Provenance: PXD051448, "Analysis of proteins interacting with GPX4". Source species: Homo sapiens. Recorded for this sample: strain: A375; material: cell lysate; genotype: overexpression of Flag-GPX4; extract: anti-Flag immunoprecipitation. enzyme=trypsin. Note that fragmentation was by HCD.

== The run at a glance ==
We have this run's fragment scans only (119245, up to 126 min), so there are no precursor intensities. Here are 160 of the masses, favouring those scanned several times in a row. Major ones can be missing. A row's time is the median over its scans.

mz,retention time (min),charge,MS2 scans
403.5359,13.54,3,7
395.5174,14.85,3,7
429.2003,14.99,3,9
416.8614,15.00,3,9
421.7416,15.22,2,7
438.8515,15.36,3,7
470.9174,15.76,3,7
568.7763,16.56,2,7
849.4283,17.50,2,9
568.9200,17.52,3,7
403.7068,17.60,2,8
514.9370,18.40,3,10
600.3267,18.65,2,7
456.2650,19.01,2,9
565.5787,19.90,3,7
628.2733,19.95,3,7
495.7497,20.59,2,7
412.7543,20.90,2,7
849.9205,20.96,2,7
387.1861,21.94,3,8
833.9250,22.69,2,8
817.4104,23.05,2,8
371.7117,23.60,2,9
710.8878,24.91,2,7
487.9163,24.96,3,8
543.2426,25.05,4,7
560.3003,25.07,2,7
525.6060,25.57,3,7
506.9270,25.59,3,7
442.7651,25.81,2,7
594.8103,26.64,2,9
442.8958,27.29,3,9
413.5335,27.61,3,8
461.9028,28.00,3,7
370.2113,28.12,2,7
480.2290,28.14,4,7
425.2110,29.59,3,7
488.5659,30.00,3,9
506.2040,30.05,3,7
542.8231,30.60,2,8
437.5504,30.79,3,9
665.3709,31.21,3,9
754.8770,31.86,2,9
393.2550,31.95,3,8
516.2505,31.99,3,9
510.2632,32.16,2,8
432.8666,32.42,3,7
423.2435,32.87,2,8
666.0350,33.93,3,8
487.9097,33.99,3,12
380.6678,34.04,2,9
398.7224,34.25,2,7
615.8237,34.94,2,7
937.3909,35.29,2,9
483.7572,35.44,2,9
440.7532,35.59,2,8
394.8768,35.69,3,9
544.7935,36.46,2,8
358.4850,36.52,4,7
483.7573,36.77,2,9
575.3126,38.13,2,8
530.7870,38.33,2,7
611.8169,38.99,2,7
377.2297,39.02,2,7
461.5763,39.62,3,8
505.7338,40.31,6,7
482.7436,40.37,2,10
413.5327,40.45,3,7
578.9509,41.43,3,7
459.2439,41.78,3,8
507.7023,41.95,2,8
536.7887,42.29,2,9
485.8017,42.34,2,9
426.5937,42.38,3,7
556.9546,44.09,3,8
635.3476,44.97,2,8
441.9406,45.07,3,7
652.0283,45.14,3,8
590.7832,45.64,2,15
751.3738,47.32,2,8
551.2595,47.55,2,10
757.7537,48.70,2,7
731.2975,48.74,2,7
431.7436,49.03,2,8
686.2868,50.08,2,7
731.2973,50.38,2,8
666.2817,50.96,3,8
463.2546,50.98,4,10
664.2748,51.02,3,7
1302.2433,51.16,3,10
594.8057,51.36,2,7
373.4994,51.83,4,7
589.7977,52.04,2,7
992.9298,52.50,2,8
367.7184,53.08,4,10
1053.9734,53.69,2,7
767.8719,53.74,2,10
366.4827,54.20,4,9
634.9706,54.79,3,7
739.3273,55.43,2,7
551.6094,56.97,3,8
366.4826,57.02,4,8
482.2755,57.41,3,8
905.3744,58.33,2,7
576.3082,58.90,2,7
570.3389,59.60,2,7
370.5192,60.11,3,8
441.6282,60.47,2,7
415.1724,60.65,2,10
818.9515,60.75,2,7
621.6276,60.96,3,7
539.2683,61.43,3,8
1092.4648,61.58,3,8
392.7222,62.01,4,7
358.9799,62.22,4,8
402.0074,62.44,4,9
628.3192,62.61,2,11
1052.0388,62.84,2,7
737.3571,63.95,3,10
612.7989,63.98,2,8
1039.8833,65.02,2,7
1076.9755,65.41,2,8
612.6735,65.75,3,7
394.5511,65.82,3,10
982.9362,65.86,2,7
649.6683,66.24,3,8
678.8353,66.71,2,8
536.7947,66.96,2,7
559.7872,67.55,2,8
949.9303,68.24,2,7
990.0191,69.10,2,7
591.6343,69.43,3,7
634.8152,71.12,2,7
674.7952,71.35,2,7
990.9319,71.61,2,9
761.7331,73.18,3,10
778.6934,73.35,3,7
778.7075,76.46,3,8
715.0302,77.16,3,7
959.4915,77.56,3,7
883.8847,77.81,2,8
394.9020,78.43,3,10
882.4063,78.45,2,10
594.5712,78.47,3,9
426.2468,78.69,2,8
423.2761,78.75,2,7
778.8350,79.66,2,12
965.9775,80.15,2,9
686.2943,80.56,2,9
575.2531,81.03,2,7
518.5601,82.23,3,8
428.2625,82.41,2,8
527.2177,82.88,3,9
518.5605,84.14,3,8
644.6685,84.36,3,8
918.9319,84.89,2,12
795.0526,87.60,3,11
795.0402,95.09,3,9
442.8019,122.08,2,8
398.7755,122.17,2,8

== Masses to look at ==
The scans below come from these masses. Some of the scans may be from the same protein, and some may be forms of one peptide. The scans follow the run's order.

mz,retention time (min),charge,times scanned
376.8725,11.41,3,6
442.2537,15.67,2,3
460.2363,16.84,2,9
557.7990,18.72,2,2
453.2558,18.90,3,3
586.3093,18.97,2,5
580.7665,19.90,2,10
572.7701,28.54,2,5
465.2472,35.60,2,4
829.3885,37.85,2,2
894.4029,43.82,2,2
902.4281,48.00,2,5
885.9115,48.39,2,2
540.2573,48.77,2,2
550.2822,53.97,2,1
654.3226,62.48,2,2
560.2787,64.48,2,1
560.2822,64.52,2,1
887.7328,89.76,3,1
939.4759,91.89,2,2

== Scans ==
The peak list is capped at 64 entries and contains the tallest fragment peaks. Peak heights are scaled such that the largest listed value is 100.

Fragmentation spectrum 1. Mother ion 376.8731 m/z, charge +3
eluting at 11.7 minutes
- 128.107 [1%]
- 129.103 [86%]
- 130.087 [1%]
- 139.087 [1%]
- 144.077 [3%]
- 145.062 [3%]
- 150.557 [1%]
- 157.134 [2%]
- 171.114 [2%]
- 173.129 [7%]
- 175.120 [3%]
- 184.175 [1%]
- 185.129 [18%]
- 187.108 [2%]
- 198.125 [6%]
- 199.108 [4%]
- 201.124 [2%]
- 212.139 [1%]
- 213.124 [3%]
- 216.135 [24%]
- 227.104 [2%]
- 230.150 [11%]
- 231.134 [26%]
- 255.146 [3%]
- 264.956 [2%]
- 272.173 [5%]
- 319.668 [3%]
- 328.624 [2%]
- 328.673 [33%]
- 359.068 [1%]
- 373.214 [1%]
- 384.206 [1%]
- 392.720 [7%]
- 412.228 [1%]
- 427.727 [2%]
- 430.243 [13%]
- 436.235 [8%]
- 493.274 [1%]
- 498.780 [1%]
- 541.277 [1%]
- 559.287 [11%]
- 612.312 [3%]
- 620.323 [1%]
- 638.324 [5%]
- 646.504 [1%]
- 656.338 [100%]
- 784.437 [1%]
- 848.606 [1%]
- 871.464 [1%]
Fragment ions: 175.120 = y1, 198.125 = KS-H2O internal, 216.135 = KS internal, 230.150 = a2, 255.146 = y2-NH3, 272.173 = y2, 319.668 = y6-H2O 2+, 328.673 = y6 2+, 384.206 = y7-NH3 2+, 392.720 = y7 2+, 427.727 = y8-NH3 2+, 436.235 = y8 2+, 638.324 = y6-H2O, 656.338 = y6, 784.437 = y7, 871.464 = y8
Interpretation: EKSKSP(ox)SPPR
Confidence in the match: 0.40
Also possible: EKSKSPSP(ox)PR 0.30
The site of the modification is ambiguous.
Source protein: Apoptotic chromatin condensation inducer in the nucleus (ACIN1, Q9UKV3), if the peptide is right

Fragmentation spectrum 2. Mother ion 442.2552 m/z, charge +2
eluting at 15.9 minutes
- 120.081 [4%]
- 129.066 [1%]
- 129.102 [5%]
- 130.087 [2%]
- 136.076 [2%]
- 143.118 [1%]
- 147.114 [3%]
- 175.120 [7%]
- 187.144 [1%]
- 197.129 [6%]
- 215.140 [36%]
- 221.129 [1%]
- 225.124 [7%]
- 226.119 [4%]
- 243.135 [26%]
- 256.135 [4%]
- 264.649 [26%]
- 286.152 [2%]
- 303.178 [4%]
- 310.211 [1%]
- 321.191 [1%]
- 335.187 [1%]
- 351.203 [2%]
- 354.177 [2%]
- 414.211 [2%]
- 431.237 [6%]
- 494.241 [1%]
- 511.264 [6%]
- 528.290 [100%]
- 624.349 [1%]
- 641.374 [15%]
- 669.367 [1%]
Fragment ions: 175.120 = y1, 215.140 = a2, 225.124 = b2-H2O, 226.119 = PQ internal, 243.135 = b2, 256.135 = y4-NH3 2+, 264.649 = y4 2+, 286.152 = y2-NH3, 303.178 = y2, 321.191 = y5 2+, 354.177 = PQQ internal, 414.211 = y3-NH3, 431.237 = y3, 511.264 = y4-NH3, 528.290 = y4, 624.349 = y5-NH3, 641.374 = y5
Interpretation: ELIPQQR
Confidence in the match: 0.99
Source protein: Ribosomal biogenesis factor (RBIS, Q8N0T1)

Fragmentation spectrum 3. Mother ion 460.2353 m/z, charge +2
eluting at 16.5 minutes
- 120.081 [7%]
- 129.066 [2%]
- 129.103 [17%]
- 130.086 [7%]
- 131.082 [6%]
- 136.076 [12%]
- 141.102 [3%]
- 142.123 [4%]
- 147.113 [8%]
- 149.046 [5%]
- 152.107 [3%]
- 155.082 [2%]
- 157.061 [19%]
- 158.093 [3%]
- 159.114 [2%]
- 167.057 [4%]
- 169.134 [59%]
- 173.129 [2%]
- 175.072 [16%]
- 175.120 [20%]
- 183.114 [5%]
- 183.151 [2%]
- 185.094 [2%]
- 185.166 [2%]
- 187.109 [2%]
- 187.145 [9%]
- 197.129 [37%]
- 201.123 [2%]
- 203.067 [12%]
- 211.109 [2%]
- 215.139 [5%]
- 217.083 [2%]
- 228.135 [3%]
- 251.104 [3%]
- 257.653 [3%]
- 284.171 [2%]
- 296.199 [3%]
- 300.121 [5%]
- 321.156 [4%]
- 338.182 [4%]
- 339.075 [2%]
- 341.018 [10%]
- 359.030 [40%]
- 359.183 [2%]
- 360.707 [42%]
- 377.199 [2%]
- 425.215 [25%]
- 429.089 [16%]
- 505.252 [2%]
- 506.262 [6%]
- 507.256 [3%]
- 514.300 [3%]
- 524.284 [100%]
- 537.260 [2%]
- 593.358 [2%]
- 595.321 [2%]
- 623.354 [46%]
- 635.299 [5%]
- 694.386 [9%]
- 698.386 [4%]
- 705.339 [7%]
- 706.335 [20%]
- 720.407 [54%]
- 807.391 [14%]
Fragment ions: 158.093 = y1-NH3, 175.120 = y1, 187.145 = a2, 197.129 = b2-H2O, 215.139 = b2, 359.183 = y2-H2O, 377.199 = y2, 505.252 = y3, 705.339 = y5
Interpretation: LTAEQW(ox)R
Confidence in the match: 0.35
Also possible: TFFVSYR 0.15
Different peptides fit this precursor.

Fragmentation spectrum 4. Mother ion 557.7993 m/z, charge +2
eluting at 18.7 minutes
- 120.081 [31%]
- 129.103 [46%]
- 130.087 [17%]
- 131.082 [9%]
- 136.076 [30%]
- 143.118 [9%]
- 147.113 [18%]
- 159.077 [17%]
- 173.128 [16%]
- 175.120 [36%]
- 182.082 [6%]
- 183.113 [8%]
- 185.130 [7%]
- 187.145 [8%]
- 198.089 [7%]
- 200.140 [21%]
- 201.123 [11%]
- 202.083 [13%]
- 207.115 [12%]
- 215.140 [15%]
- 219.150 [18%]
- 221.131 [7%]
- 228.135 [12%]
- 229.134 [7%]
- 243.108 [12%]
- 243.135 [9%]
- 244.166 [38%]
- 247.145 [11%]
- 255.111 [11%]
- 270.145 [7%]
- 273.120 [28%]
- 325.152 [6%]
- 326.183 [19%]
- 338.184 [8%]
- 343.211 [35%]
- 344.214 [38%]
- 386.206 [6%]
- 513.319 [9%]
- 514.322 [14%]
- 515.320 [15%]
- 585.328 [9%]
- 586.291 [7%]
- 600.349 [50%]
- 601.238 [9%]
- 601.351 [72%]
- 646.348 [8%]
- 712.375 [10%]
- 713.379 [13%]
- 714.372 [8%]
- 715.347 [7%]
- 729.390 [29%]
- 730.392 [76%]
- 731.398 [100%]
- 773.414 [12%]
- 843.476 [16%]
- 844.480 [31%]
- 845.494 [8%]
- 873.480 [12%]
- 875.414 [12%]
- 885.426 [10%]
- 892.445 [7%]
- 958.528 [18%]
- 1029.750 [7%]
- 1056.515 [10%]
Fragment ions: 131.082 = a2, 159.077 = b2, 175.120 = y1, 255.111 = b3-H2O, 273.120 = b3, 326.183 = y3-NH3, 343.211 = y3, 386.206 = b4, 513.319 = y5, 600.349 = y6, 729.390 = y7
Interpretation: ASNLESGIPAR
Confidence in the match: 0.99

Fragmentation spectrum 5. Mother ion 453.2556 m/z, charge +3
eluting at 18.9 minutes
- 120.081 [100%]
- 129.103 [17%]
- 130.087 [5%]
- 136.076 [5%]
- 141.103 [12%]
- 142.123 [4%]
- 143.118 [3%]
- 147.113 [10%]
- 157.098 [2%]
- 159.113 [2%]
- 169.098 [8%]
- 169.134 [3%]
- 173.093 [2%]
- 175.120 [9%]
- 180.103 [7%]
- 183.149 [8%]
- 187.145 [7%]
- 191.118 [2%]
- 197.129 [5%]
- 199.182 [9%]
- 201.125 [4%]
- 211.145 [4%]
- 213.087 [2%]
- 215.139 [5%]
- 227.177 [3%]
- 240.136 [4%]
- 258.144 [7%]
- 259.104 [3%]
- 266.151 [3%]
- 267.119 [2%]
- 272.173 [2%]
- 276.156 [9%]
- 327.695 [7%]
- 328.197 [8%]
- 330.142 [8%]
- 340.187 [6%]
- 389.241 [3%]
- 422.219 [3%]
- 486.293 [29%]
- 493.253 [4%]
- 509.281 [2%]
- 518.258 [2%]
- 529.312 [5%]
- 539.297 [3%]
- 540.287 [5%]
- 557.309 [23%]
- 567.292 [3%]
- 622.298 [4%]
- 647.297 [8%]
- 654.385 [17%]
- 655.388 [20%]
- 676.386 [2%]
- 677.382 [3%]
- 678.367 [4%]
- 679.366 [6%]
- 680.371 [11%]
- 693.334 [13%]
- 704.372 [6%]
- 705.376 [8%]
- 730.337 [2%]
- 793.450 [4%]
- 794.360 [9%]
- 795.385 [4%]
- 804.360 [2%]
Fragment ions: 120.081 = immonium F, 129.103 = y1-H2O, 130.087 = y1-NH3, 141.103 = PA-CO internal, 147.113 = y1, 169.098 = PA internal, 211.145 = b2-NH3, 258.144 = y2-H2O, 259.104 = NSG internal, 266.151 = PAP internal, 276.156 = y2, 327.695 = y6 2+, 330.142 = NSGA internal, 340.187 = PIE internal, 389.241 = y3, 486.293 = y4, 529.312 = a6, 539.297 = b6-H2O, 557.309 = b6, 654.385 = y6, 704.372 = b7
Interpretation: KVNSGAFPAPIEK
Confidence in the match: 0.99

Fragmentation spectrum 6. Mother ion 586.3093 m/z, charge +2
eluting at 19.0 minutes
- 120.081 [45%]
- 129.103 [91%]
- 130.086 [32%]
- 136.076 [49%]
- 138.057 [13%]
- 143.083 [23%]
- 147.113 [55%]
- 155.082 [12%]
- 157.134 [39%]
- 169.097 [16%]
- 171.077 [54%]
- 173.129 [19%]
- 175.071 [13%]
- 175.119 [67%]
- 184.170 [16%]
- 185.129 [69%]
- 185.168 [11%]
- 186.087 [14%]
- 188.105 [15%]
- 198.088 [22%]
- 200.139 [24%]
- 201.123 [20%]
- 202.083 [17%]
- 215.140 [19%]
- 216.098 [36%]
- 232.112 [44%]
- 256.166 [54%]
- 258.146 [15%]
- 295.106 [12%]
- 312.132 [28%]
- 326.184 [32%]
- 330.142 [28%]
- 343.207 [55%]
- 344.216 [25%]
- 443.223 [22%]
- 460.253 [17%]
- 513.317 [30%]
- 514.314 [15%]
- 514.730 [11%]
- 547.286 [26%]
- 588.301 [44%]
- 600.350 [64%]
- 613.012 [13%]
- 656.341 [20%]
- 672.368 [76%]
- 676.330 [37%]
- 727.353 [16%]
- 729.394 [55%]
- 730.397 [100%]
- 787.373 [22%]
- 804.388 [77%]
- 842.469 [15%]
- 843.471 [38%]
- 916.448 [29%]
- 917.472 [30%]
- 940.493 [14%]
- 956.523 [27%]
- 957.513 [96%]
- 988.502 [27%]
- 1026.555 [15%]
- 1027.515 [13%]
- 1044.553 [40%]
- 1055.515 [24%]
Against scan 4, this peptide measures about 57.02 Da heavier. The peaks in common include scan 4's y1, y3, y5, y6 and y7. Shifted by that mass: that scan's b2 to 216.098, b3 to 330.142, b4 to 443.223.
Fragment ions: 175.119 = y1, 188.105 = a2, 198.088 = b2-H2O, 216.098 = b2, 258.146 = SGI internal, 312.132 = b3-H2O, 326.184 = y3-NH3, 330.142 = b3, 343.207 = y3, 443.223 = b4, 513.317 = y5, 600.350 = y6, 729.394 = y7, 842.469 = y8, 956.523 = y9
Interpretation: (cam)-ASNLESGIPAR
Confidence in the match: 0.65

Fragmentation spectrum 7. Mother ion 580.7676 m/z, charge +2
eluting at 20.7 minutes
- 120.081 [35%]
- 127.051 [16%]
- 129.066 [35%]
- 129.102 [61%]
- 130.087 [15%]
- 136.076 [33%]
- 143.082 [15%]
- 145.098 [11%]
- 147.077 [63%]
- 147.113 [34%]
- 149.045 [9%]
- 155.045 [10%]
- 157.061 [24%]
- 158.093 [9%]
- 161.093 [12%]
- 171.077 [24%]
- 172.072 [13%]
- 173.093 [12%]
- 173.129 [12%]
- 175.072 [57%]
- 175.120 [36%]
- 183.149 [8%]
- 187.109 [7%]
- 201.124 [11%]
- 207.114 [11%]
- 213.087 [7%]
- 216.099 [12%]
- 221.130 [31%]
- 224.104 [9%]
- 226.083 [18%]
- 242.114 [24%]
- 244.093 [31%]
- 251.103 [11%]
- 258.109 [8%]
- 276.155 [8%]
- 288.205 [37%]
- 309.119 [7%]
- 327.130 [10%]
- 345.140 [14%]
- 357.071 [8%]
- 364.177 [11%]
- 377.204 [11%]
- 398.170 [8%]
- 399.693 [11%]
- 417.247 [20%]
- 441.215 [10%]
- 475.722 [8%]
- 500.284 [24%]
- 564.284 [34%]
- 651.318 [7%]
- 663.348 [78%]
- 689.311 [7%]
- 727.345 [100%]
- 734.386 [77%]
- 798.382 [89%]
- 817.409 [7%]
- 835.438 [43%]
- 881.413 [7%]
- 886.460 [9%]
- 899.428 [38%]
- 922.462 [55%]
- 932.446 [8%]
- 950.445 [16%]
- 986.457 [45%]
Fragment ions: 136.076 = immonium Y, 147.077 = a2, 157.061 = b2-H2O, 158.093 = y1-NH3, 175.072 = b2, 175.120 = y1, 244.093 = b3-H2O, 288.205 = y2, 364.177 = y5 2+, 417.247 = y3, 441.215 = y7-H2O 2+, 500.284 = y4-CH4SO, 564.284 = y4, 663.348 = y5-CH4SO, 727.345 = y5, 835.438 = y7-CH4SO, 881.413 = y7-H2O, 899.428 = y7, 922.462 = y8-CH4SO, 986.457 = y8
Interpretation: SSSATYM(ox)ELR
Confidence in the match: 0.70
Also possible: SSSTAYM(ox)ELR 0.30
Two adjacent residues could be the other way round.

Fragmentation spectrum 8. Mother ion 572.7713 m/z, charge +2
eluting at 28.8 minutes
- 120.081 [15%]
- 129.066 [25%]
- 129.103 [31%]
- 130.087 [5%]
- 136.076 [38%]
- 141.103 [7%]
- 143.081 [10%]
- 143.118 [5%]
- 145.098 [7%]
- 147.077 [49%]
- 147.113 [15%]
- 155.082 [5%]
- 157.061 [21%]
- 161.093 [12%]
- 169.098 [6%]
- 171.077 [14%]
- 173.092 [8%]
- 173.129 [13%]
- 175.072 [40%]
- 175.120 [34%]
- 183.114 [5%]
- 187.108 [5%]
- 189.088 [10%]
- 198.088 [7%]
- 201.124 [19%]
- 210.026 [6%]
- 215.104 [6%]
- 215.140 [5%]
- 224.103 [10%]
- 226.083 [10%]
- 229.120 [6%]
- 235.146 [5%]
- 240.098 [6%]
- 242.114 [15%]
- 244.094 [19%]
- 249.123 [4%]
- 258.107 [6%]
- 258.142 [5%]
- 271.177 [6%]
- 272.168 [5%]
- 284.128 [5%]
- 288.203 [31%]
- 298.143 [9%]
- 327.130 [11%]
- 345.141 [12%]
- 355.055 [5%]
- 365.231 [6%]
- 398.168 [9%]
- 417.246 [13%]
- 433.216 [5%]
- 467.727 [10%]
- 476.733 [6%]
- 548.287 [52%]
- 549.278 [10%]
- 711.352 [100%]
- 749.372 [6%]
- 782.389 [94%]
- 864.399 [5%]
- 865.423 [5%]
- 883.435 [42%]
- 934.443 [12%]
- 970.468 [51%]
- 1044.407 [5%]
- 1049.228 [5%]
Fragment ions: 136.076 = immonium Y, 145.098 = AT-CO internal, 147.077 = a2, 155.082 = AT-H2O internal, 157.061 = b2-H2O, 173.092 = AT internal, 175.072 = b2, 175.120 = y1, 244.094 = b3-H2O, 271.177 = y2-NH3, 288.203 = y2, 417.246 = y3, 433.216 = y7-H2O 2+, 476.733 = y8-H2O 2+, 548.287 = y4, 711.352 = y5, 865.423 = y7-H2O, 883.435 = y7, 970.468 = y8
Interpretation: SSSATYMELR
Confidence in the match: 0.80
Also possible: SSSTAYMELR 0.20
Two adjacent residues could be the other way round.

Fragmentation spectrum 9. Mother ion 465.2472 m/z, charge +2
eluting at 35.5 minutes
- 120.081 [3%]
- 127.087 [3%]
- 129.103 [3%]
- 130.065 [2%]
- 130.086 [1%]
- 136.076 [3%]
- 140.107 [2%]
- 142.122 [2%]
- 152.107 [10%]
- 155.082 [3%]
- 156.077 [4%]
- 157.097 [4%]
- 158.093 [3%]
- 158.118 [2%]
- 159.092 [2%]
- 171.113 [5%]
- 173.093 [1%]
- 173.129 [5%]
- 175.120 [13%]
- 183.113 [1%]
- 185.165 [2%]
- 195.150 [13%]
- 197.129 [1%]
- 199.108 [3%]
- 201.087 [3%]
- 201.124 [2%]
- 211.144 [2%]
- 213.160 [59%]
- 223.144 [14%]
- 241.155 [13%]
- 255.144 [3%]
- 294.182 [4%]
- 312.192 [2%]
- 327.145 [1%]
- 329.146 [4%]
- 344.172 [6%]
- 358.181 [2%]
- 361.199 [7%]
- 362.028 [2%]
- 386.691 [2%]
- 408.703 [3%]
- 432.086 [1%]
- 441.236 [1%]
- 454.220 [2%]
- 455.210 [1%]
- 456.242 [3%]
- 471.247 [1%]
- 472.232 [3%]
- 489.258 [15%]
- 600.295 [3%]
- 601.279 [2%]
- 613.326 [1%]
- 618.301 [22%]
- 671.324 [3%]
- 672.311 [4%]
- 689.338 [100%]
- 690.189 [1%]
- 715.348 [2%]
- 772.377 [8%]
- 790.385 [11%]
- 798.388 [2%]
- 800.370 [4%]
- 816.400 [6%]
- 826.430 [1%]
Fragment ions: 140.107 = b1, 155.082 = TA-H2O internal, 158.093 = y1-NH3, 159.092 = immonium W, 173.093 = TA internal, 175.120 = y1, 201.087 = AE internal, 213.160 = a2, 223.144 = b2-H2O, 241.155 = b2, 294.182 = b3-H2O, 312.192 = b3, 329.146 = AEQ internal, 344.172 = y2-NH3, 361.199 = y2, 386.691 = y6-H2O 2+, 441.236 = b4, 456.242 = p-H2O 2+, 471.247 = y3-H2O, 472.232 = y3-NH3, 489.258 = y3, 600.295 = y4-H2O, 601.279 = y4-NH3, 618.301 = y4, 671.324 = y5-H2O, 672.311 = y5-NH3, 689.338 = y5, 772.377 = y6-H2O, 790.385 = y6
Interpretation: (+26)-LTAEQWR
Confidence in the match: 0.80

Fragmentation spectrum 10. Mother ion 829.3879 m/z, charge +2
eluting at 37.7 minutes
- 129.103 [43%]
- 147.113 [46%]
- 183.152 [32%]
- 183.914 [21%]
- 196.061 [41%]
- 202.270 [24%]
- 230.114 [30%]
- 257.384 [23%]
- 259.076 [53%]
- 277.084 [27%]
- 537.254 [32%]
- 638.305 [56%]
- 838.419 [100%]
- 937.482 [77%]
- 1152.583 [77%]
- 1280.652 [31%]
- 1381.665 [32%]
Fragment ions: 129.103 = y1-H2O, 147.113 = y1, 230.114 = TQ internal, 259.076 = b2-H2O, 277.084 = b2, 537.254 = y4, 638.305 = y5, 838.419 = y7, 937.482 = y8, 1152.583 = y10, 1280.652 = y11, 1381.665 = y12
Interpretation: EM(ox)TQSQVSITC(cam)MVK
Confidence in the match: 0.99

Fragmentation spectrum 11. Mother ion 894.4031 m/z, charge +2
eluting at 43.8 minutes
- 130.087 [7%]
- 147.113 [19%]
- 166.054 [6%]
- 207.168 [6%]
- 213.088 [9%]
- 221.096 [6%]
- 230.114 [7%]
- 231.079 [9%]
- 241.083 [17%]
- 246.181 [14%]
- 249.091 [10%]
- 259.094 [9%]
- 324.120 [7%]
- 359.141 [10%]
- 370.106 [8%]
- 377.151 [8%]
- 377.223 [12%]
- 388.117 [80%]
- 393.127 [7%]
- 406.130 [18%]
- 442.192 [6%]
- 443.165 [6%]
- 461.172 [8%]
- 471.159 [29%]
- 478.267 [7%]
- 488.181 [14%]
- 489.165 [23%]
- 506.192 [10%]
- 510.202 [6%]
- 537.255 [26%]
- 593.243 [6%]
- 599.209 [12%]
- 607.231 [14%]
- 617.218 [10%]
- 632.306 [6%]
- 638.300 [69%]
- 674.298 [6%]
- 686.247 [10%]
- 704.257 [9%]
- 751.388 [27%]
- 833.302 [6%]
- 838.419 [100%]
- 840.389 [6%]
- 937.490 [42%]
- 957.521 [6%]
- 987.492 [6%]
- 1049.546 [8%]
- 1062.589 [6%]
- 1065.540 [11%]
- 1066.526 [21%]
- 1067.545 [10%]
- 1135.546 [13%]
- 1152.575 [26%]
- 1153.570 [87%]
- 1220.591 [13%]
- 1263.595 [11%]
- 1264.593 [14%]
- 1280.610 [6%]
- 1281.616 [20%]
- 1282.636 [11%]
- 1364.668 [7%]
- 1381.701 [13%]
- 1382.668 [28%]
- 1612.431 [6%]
Relative to scan 10, the neutral mass is about 130.03 Da heavier. Recurring here: scan 10's y1, y4, y5, y7 and y8.
Fragment ions: 130.087 = y1-NH3, 147.113 = y1, 221.096 = M(ox)T-CO internal, 230.114 = TQ internal, 231.079 = M(ox)T-H2O internal, 241.083 = b2-H2O, 246.181 = y2, 249.091 = M(ox)T internal, 259.094 = b2, 359.141 = M(ox)TQ-H2O internal, 377.151 = M(ox)TQ internal, 377.223 = y3, 388.117 = b3-H2O, 393.127 = TC(cam)M internal, 406.130 = b3, 489.165 = b4-H2O, 506.192 = EM(ox)TQ internal, 537.255 = y4, 632.306 = y11-H2O 2+, 638.300 = y5, 704.257 = b6-H2O, 751.388 = y6, 833.302 = b7-H2O, 838.419 = y7, 937.490 = y8, 1066.526 = y9, 1135.546 = y10-H2O, 1153.570 = y10, 1264.593 = y11-NH3, 1281.616 = y11, 1364.668 = y12-H2O, 1382.668 = y12
Interpretation: EEM(ox)TQSQ(deam)VSITC(cam)MVK
Confidence in the match: 0.99

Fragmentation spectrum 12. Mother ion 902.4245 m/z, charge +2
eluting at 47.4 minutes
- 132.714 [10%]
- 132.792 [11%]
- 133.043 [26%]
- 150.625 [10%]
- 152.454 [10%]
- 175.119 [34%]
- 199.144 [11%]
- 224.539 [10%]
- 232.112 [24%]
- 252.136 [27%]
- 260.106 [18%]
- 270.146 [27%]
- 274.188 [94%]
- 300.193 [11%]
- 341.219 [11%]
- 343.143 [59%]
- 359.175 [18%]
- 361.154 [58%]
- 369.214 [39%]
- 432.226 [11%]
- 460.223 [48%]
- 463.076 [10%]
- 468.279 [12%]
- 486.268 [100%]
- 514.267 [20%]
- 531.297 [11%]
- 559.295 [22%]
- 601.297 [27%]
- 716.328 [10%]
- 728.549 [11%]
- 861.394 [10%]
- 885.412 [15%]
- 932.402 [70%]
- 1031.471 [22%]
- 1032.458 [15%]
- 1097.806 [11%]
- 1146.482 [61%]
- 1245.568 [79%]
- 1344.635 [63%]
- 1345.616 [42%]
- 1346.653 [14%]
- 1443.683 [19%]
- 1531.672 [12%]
Fragment ions: 133.043 = immonium C(cam), 343.143 = b3-H2O, 361.154 = b3, 460.223 = b4, 559.295 = b5, 716.328 = y6, 932.402 = y8, 1031.471 = y9, 1146.482 = y10, 1245.568 = y11, 1344.635 = y12, 1346.653 = b12, 1443.683 = b13
Interpretation: VTC(cam)VVVDVSEEEPDVQ
Confidence in the match: 0.75

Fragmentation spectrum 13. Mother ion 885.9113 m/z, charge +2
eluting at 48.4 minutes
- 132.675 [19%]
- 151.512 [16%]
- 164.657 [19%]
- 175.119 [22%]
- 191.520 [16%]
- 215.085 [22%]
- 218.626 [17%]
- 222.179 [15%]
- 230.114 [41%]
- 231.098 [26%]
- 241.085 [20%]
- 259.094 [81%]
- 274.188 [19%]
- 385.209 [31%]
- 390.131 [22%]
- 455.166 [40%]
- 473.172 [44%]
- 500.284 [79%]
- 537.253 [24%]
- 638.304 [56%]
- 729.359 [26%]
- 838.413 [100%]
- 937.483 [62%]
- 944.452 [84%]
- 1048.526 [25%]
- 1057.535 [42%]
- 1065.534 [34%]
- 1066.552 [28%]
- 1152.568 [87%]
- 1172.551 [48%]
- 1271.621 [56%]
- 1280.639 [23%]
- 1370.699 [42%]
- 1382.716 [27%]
Compared with scan 11, this peptide measures about 16.98 Da lighter. Recurring here: scan 11's b2, y4, y5, y7 and y8.
Fragment ions: 230.114 = TQ internal, 231.098 = a2, 241.085 = b2-H2O, 259.094 = b2, 390.131 = b3, 473.172 = b4-H2O, 537.253 = y4, 638.304 = y5, 838.413 = y7, 937.483 = y8, 1048.526 = y9-NH3, 1065.534 = y9, 1152.568 = y10, 1280.639 = y11
Interpretation: EEMTQSQVSITC(cam)MVK
Confidence in the match: 0.99

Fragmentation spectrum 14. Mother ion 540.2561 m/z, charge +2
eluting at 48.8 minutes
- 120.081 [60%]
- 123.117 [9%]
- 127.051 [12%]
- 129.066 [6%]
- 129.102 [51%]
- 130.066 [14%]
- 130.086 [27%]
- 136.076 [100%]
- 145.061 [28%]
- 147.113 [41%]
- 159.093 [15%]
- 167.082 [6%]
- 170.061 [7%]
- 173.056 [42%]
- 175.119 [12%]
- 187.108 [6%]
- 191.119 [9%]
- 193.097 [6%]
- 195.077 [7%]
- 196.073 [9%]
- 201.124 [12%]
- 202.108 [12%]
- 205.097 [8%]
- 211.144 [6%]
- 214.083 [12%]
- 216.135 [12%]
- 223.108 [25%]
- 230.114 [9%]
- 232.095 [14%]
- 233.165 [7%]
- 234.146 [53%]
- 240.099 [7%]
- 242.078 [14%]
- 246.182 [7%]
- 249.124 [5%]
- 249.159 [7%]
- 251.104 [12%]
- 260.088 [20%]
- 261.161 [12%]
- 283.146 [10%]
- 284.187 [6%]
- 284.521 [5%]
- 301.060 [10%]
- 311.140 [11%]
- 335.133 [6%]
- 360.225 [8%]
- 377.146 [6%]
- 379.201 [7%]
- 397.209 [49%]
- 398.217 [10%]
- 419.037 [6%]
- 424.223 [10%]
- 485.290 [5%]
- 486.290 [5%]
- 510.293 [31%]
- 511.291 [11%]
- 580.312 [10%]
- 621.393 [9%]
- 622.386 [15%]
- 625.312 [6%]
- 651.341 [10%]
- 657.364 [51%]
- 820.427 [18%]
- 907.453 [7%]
Fragment ions: 120.081 = immonium F, 129.102 = y1-H2O, 130.086 = y1-NH3, 136.076 = immonium Y, 145.061 = a2, 147.113 = y1, 173.056 = b2, 216.135 = y2-H2O, 223.108 = SY-CO internal, 232.095 = a3, 233.165 = FI-CO internal, 234.146 = y2, 242.078 = b3-H2O, 251.104 = SY internal, 260.088 = b3, 261.161 = FI internal, 283.146 = YF-CO internal, 311.140 = YF internal, 379.201 = y3-H2O, 397.209 = y3, 424.223 = YFI internal, 510.293 = y4, 657.364 = y5, 820.427 = y6, 907.453 = y7
Interpretation: DGSYFIYSK
Confidence in the match: 0.50
Also possible: DGSYFLYSK 0.50
I/L variants: identical fragment masses.

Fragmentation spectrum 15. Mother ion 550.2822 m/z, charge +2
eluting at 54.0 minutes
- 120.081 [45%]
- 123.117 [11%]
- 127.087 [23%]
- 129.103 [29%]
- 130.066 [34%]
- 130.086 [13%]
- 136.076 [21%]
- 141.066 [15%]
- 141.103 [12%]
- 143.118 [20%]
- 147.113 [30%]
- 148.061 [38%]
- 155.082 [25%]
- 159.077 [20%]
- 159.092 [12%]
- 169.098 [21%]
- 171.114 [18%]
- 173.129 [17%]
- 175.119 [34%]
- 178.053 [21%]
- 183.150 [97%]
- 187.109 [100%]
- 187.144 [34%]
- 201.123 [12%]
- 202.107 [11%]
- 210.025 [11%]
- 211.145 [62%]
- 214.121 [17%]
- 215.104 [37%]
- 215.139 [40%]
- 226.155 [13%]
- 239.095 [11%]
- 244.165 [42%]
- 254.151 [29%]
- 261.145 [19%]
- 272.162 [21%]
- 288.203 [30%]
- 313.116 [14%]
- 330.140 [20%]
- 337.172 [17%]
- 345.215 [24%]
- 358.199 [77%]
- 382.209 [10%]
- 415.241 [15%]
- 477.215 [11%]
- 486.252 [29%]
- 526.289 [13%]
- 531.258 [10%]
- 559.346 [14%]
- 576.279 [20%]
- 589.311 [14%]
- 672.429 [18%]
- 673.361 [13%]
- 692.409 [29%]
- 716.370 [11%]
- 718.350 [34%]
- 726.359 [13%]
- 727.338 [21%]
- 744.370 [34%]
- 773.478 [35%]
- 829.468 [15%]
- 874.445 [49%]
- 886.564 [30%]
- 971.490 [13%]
Fragment ions: 159.092 = immonium W, 175.119 = y1, 382.209 = b5, 486.252 = y8 2+, 589.311 = y4, 718.350 = y5, 874.445 = y7, 971.490 = y8
Interpretation: AGPGVEDLWR
Confidence in the match: 0.90
Source protein: Dual specificity protein phosphatase 12 (DUSP12, Q9UNI6)
Likely also present: DVLTITLTPK, charge 2, m/z 550.83; its peaks: 147.113 = y1, 215.104 = b2, 244.165 = y2, 345.215 = y3, 559.346 = y5, 672.429 = y6, 773.478 = y7, 886.564 = y8

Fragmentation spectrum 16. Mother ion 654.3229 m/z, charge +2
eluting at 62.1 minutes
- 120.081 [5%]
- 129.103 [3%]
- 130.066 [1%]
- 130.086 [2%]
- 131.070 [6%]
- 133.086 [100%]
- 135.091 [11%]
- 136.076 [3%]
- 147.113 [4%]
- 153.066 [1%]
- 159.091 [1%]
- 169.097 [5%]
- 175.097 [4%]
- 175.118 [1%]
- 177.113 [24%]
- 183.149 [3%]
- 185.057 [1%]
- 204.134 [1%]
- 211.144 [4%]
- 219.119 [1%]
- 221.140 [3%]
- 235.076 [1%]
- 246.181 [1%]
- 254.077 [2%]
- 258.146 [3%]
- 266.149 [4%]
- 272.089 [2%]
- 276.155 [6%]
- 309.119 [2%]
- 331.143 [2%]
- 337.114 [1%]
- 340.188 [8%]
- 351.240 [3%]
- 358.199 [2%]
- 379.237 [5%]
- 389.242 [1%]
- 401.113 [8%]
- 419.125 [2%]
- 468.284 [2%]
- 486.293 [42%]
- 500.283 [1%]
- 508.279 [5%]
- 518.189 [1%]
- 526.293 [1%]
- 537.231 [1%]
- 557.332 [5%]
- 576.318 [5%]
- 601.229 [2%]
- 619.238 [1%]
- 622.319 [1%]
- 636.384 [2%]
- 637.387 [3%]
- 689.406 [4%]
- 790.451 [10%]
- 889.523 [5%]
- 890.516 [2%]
Fragment ions: 129.103 = y1-H2O, 130.086 = y1-NH3, 147.113 = y1, 185.057 = b2, 246.181 = y2, 254.077 = b3-H2O, 272.089 = b3, 401.113 = b4-H2O, 419.125 = b4, 518.189 = b5, 576.318 = y5, 601.229 = b6-H2O, 619.238 = b6, 622.319 = p-CH4SO 2+, 689.406 = y6, 790.451 = y7, 889.523 = y8
Interpretation: SN(-nh3)SM(ox)VTLGC(cam)LVK
Confidence in the match: 0.70

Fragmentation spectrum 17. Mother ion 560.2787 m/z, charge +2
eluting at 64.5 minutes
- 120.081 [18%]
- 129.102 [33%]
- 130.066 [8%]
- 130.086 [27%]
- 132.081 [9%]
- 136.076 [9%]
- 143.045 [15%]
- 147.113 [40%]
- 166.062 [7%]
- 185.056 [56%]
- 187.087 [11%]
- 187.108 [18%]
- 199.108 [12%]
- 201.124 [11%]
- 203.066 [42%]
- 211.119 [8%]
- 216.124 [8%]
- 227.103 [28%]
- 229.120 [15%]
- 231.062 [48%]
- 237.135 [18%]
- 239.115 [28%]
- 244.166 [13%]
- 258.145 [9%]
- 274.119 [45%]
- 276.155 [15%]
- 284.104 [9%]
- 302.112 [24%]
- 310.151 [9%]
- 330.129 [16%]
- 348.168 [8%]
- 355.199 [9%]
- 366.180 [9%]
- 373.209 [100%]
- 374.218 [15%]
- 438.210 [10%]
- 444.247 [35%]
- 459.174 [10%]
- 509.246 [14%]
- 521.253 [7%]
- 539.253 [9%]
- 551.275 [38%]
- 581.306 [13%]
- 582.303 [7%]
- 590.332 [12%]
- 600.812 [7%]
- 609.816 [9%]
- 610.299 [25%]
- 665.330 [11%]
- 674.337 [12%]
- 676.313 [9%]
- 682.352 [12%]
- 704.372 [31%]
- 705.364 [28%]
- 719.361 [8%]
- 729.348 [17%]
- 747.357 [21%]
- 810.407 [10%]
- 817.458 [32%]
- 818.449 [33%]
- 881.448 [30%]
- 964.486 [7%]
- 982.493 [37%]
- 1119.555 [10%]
Fragment ions: 129.102 = y1-H2O, 130.086 = y1-NH3, 147.113 = y1, 199.108 = PE-CO internal, 211.119 = a2, 227.103 = PE internal, 239.115 = b2, 258.145 = y2-H2O, 276.155 = y2, 310.151 = b3, 355.199 = y3-H2O, 373.209 = y3, 438.210 = b4, 444.247 = y4, 521.253 = b5-H2O, 539.253 = b5, 551.275 = p-H2O 2+, 581.306 = y5, 665.330 = y6-NH3, 676.313 = b6, 682.352 = y6, 719.361 = a7, 729.348 = b7-H2O, 747.357 = b7, 810.407 = y7, 881.448 = y8, 964.486 = y9-H2O, 982.493 = y9, 1119.555 = p
Interpretation: HTAQTHAPEK
Confidence in the match: 0.90

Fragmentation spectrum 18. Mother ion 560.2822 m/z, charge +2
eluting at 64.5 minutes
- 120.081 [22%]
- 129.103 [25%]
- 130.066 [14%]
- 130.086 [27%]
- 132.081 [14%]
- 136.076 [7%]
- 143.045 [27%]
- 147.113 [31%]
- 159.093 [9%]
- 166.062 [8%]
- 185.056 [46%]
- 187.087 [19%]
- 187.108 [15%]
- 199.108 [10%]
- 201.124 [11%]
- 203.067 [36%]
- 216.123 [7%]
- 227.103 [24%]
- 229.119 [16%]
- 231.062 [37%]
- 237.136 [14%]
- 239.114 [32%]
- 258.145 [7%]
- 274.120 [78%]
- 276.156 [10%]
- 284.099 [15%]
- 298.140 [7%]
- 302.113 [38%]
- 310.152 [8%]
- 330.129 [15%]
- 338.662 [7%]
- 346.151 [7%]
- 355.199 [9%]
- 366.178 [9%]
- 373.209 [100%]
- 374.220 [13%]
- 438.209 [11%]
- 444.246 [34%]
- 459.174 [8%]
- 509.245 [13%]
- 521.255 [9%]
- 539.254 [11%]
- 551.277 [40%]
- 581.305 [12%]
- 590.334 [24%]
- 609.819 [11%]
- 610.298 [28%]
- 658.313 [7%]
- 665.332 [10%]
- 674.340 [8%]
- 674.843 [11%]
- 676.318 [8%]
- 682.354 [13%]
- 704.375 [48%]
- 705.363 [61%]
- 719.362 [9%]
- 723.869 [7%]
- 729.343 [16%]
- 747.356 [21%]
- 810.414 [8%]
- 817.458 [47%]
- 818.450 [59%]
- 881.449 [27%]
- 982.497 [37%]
Same precursor as scan 17 and at about the same time. Recurring here: scan 17's y2, y3, y4, y5, y6, y7, y8 and y9.
Fragment ions: 129.103 = y1-H2O, 130.086 = y1-NH3, 147.113 = y1, 239.114 = b2, 258.145 = y2-H2O, 276.156 = y2, 298.140 = APE internal, 310.152 = b3, 338.662 = b6 2+, 355.199 = y3-H2O, 373.209 = y3, 438.209 = b4, 444.246 = y4, 539.254 = b5, 551.277 = p-H2O 2+, 581.305 = y5, 658.313 = b6-H2O, 665.332 = y6-NH3, 676.318 = b6, 682.354 = y6, 719.362 = a7, 729.343 = b7-H2O, 747.356 = b7, 810.414 = y7, 881.449 = y8, 982.497 = y9
Interpretation: HTAQTHAPEK
Confidence in the match: 0.99

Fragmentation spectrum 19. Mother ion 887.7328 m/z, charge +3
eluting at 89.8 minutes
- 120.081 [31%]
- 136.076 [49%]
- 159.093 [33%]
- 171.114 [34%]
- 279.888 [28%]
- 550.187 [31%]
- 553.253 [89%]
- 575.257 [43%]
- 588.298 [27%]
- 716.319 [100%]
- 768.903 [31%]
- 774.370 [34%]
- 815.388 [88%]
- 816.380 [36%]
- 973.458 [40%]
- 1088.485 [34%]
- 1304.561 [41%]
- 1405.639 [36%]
Fragment ions: 120.081 = immonium F, 136.076 = immonium Y, 171.114 = AV internal, 553.253 = y4, 716.319 = y5, 815.388 = y6, 973.458 = y8, 1088.485 = y9, 1304.561 = y11
Interpretation: SSSTAYMQLSSLTSEDSAVYFC(cam)AR
Confidence in the match: 0.90

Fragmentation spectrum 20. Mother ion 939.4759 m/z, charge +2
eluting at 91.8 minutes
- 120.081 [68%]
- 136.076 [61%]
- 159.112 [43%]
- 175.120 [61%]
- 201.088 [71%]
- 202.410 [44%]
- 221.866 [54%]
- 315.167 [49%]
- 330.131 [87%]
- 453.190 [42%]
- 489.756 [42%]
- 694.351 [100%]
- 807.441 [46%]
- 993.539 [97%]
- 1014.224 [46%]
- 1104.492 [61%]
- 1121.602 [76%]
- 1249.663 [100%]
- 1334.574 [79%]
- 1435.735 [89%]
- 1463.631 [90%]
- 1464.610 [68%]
Fragment ions: 136.076 = immonium Y, 175.120 = y1, 201.088 = b2, 315.167 = QSV internal, 330.131 = b3, 694.351 = y6, 807.441 = y7, 993.539 = y9, 1121.602 = y10, 1249.663 = y11, 1435.735 = y12
Interpretation: AEEIWQQSVIGDYLAR
Confidence in the match: 0.99
Source protein: Nucleolar transcription factor 1 (UBTF, P17480)

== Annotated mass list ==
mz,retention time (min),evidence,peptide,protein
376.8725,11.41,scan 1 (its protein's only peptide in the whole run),EKSKSP(ox)SPPR (only a guess),"ACIN1, if the peptide is right (rests on one peptide)"
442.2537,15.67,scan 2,ELIPQQR,RBIS
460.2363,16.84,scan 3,LTAEQW(ox)R (only a guess),-
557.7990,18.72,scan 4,ASNLESGIPAR,-
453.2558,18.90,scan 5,KVNSGAFPAPIEK,-
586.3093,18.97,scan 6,(cam)-ASNLESGIPAR (uncertain),-
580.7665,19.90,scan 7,SSSATYM(ox)ELR (uncertain),-
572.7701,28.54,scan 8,SSSATYMELR (uncertain),-
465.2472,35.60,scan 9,(+26)-LTAEQWR (uncertain),-
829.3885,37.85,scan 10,EM(ox)TQSQVSITC(cam)MVK,-
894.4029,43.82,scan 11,EEM(ox)TQSQ(deam)VSITC(cam)MVK,-
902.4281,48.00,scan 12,VTC(cam)VVVDVSEEEPDVQ (uncertain),-
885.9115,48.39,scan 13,EEMTQSQVSITC(cam)MVK,-
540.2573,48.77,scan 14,DGSYFIYSK (I or L uncertain),-
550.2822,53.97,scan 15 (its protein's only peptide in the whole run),AGPGVEDLWR,DUSP12 (rests on one peptide)
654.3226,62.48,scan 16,SN(-nh3)SM(ox)VTLGC(cam)LVK (uncertain),-
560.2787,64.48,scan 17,HTAQTHAPEK,-
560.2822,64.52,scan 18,HTAQTHAPEK,-
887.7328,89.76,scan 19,SSSTAYMQLSSLTSEDSAVYFC(cam)AR,-
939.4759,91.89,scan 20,AEEIWQQSVIGDYLAR,UBTF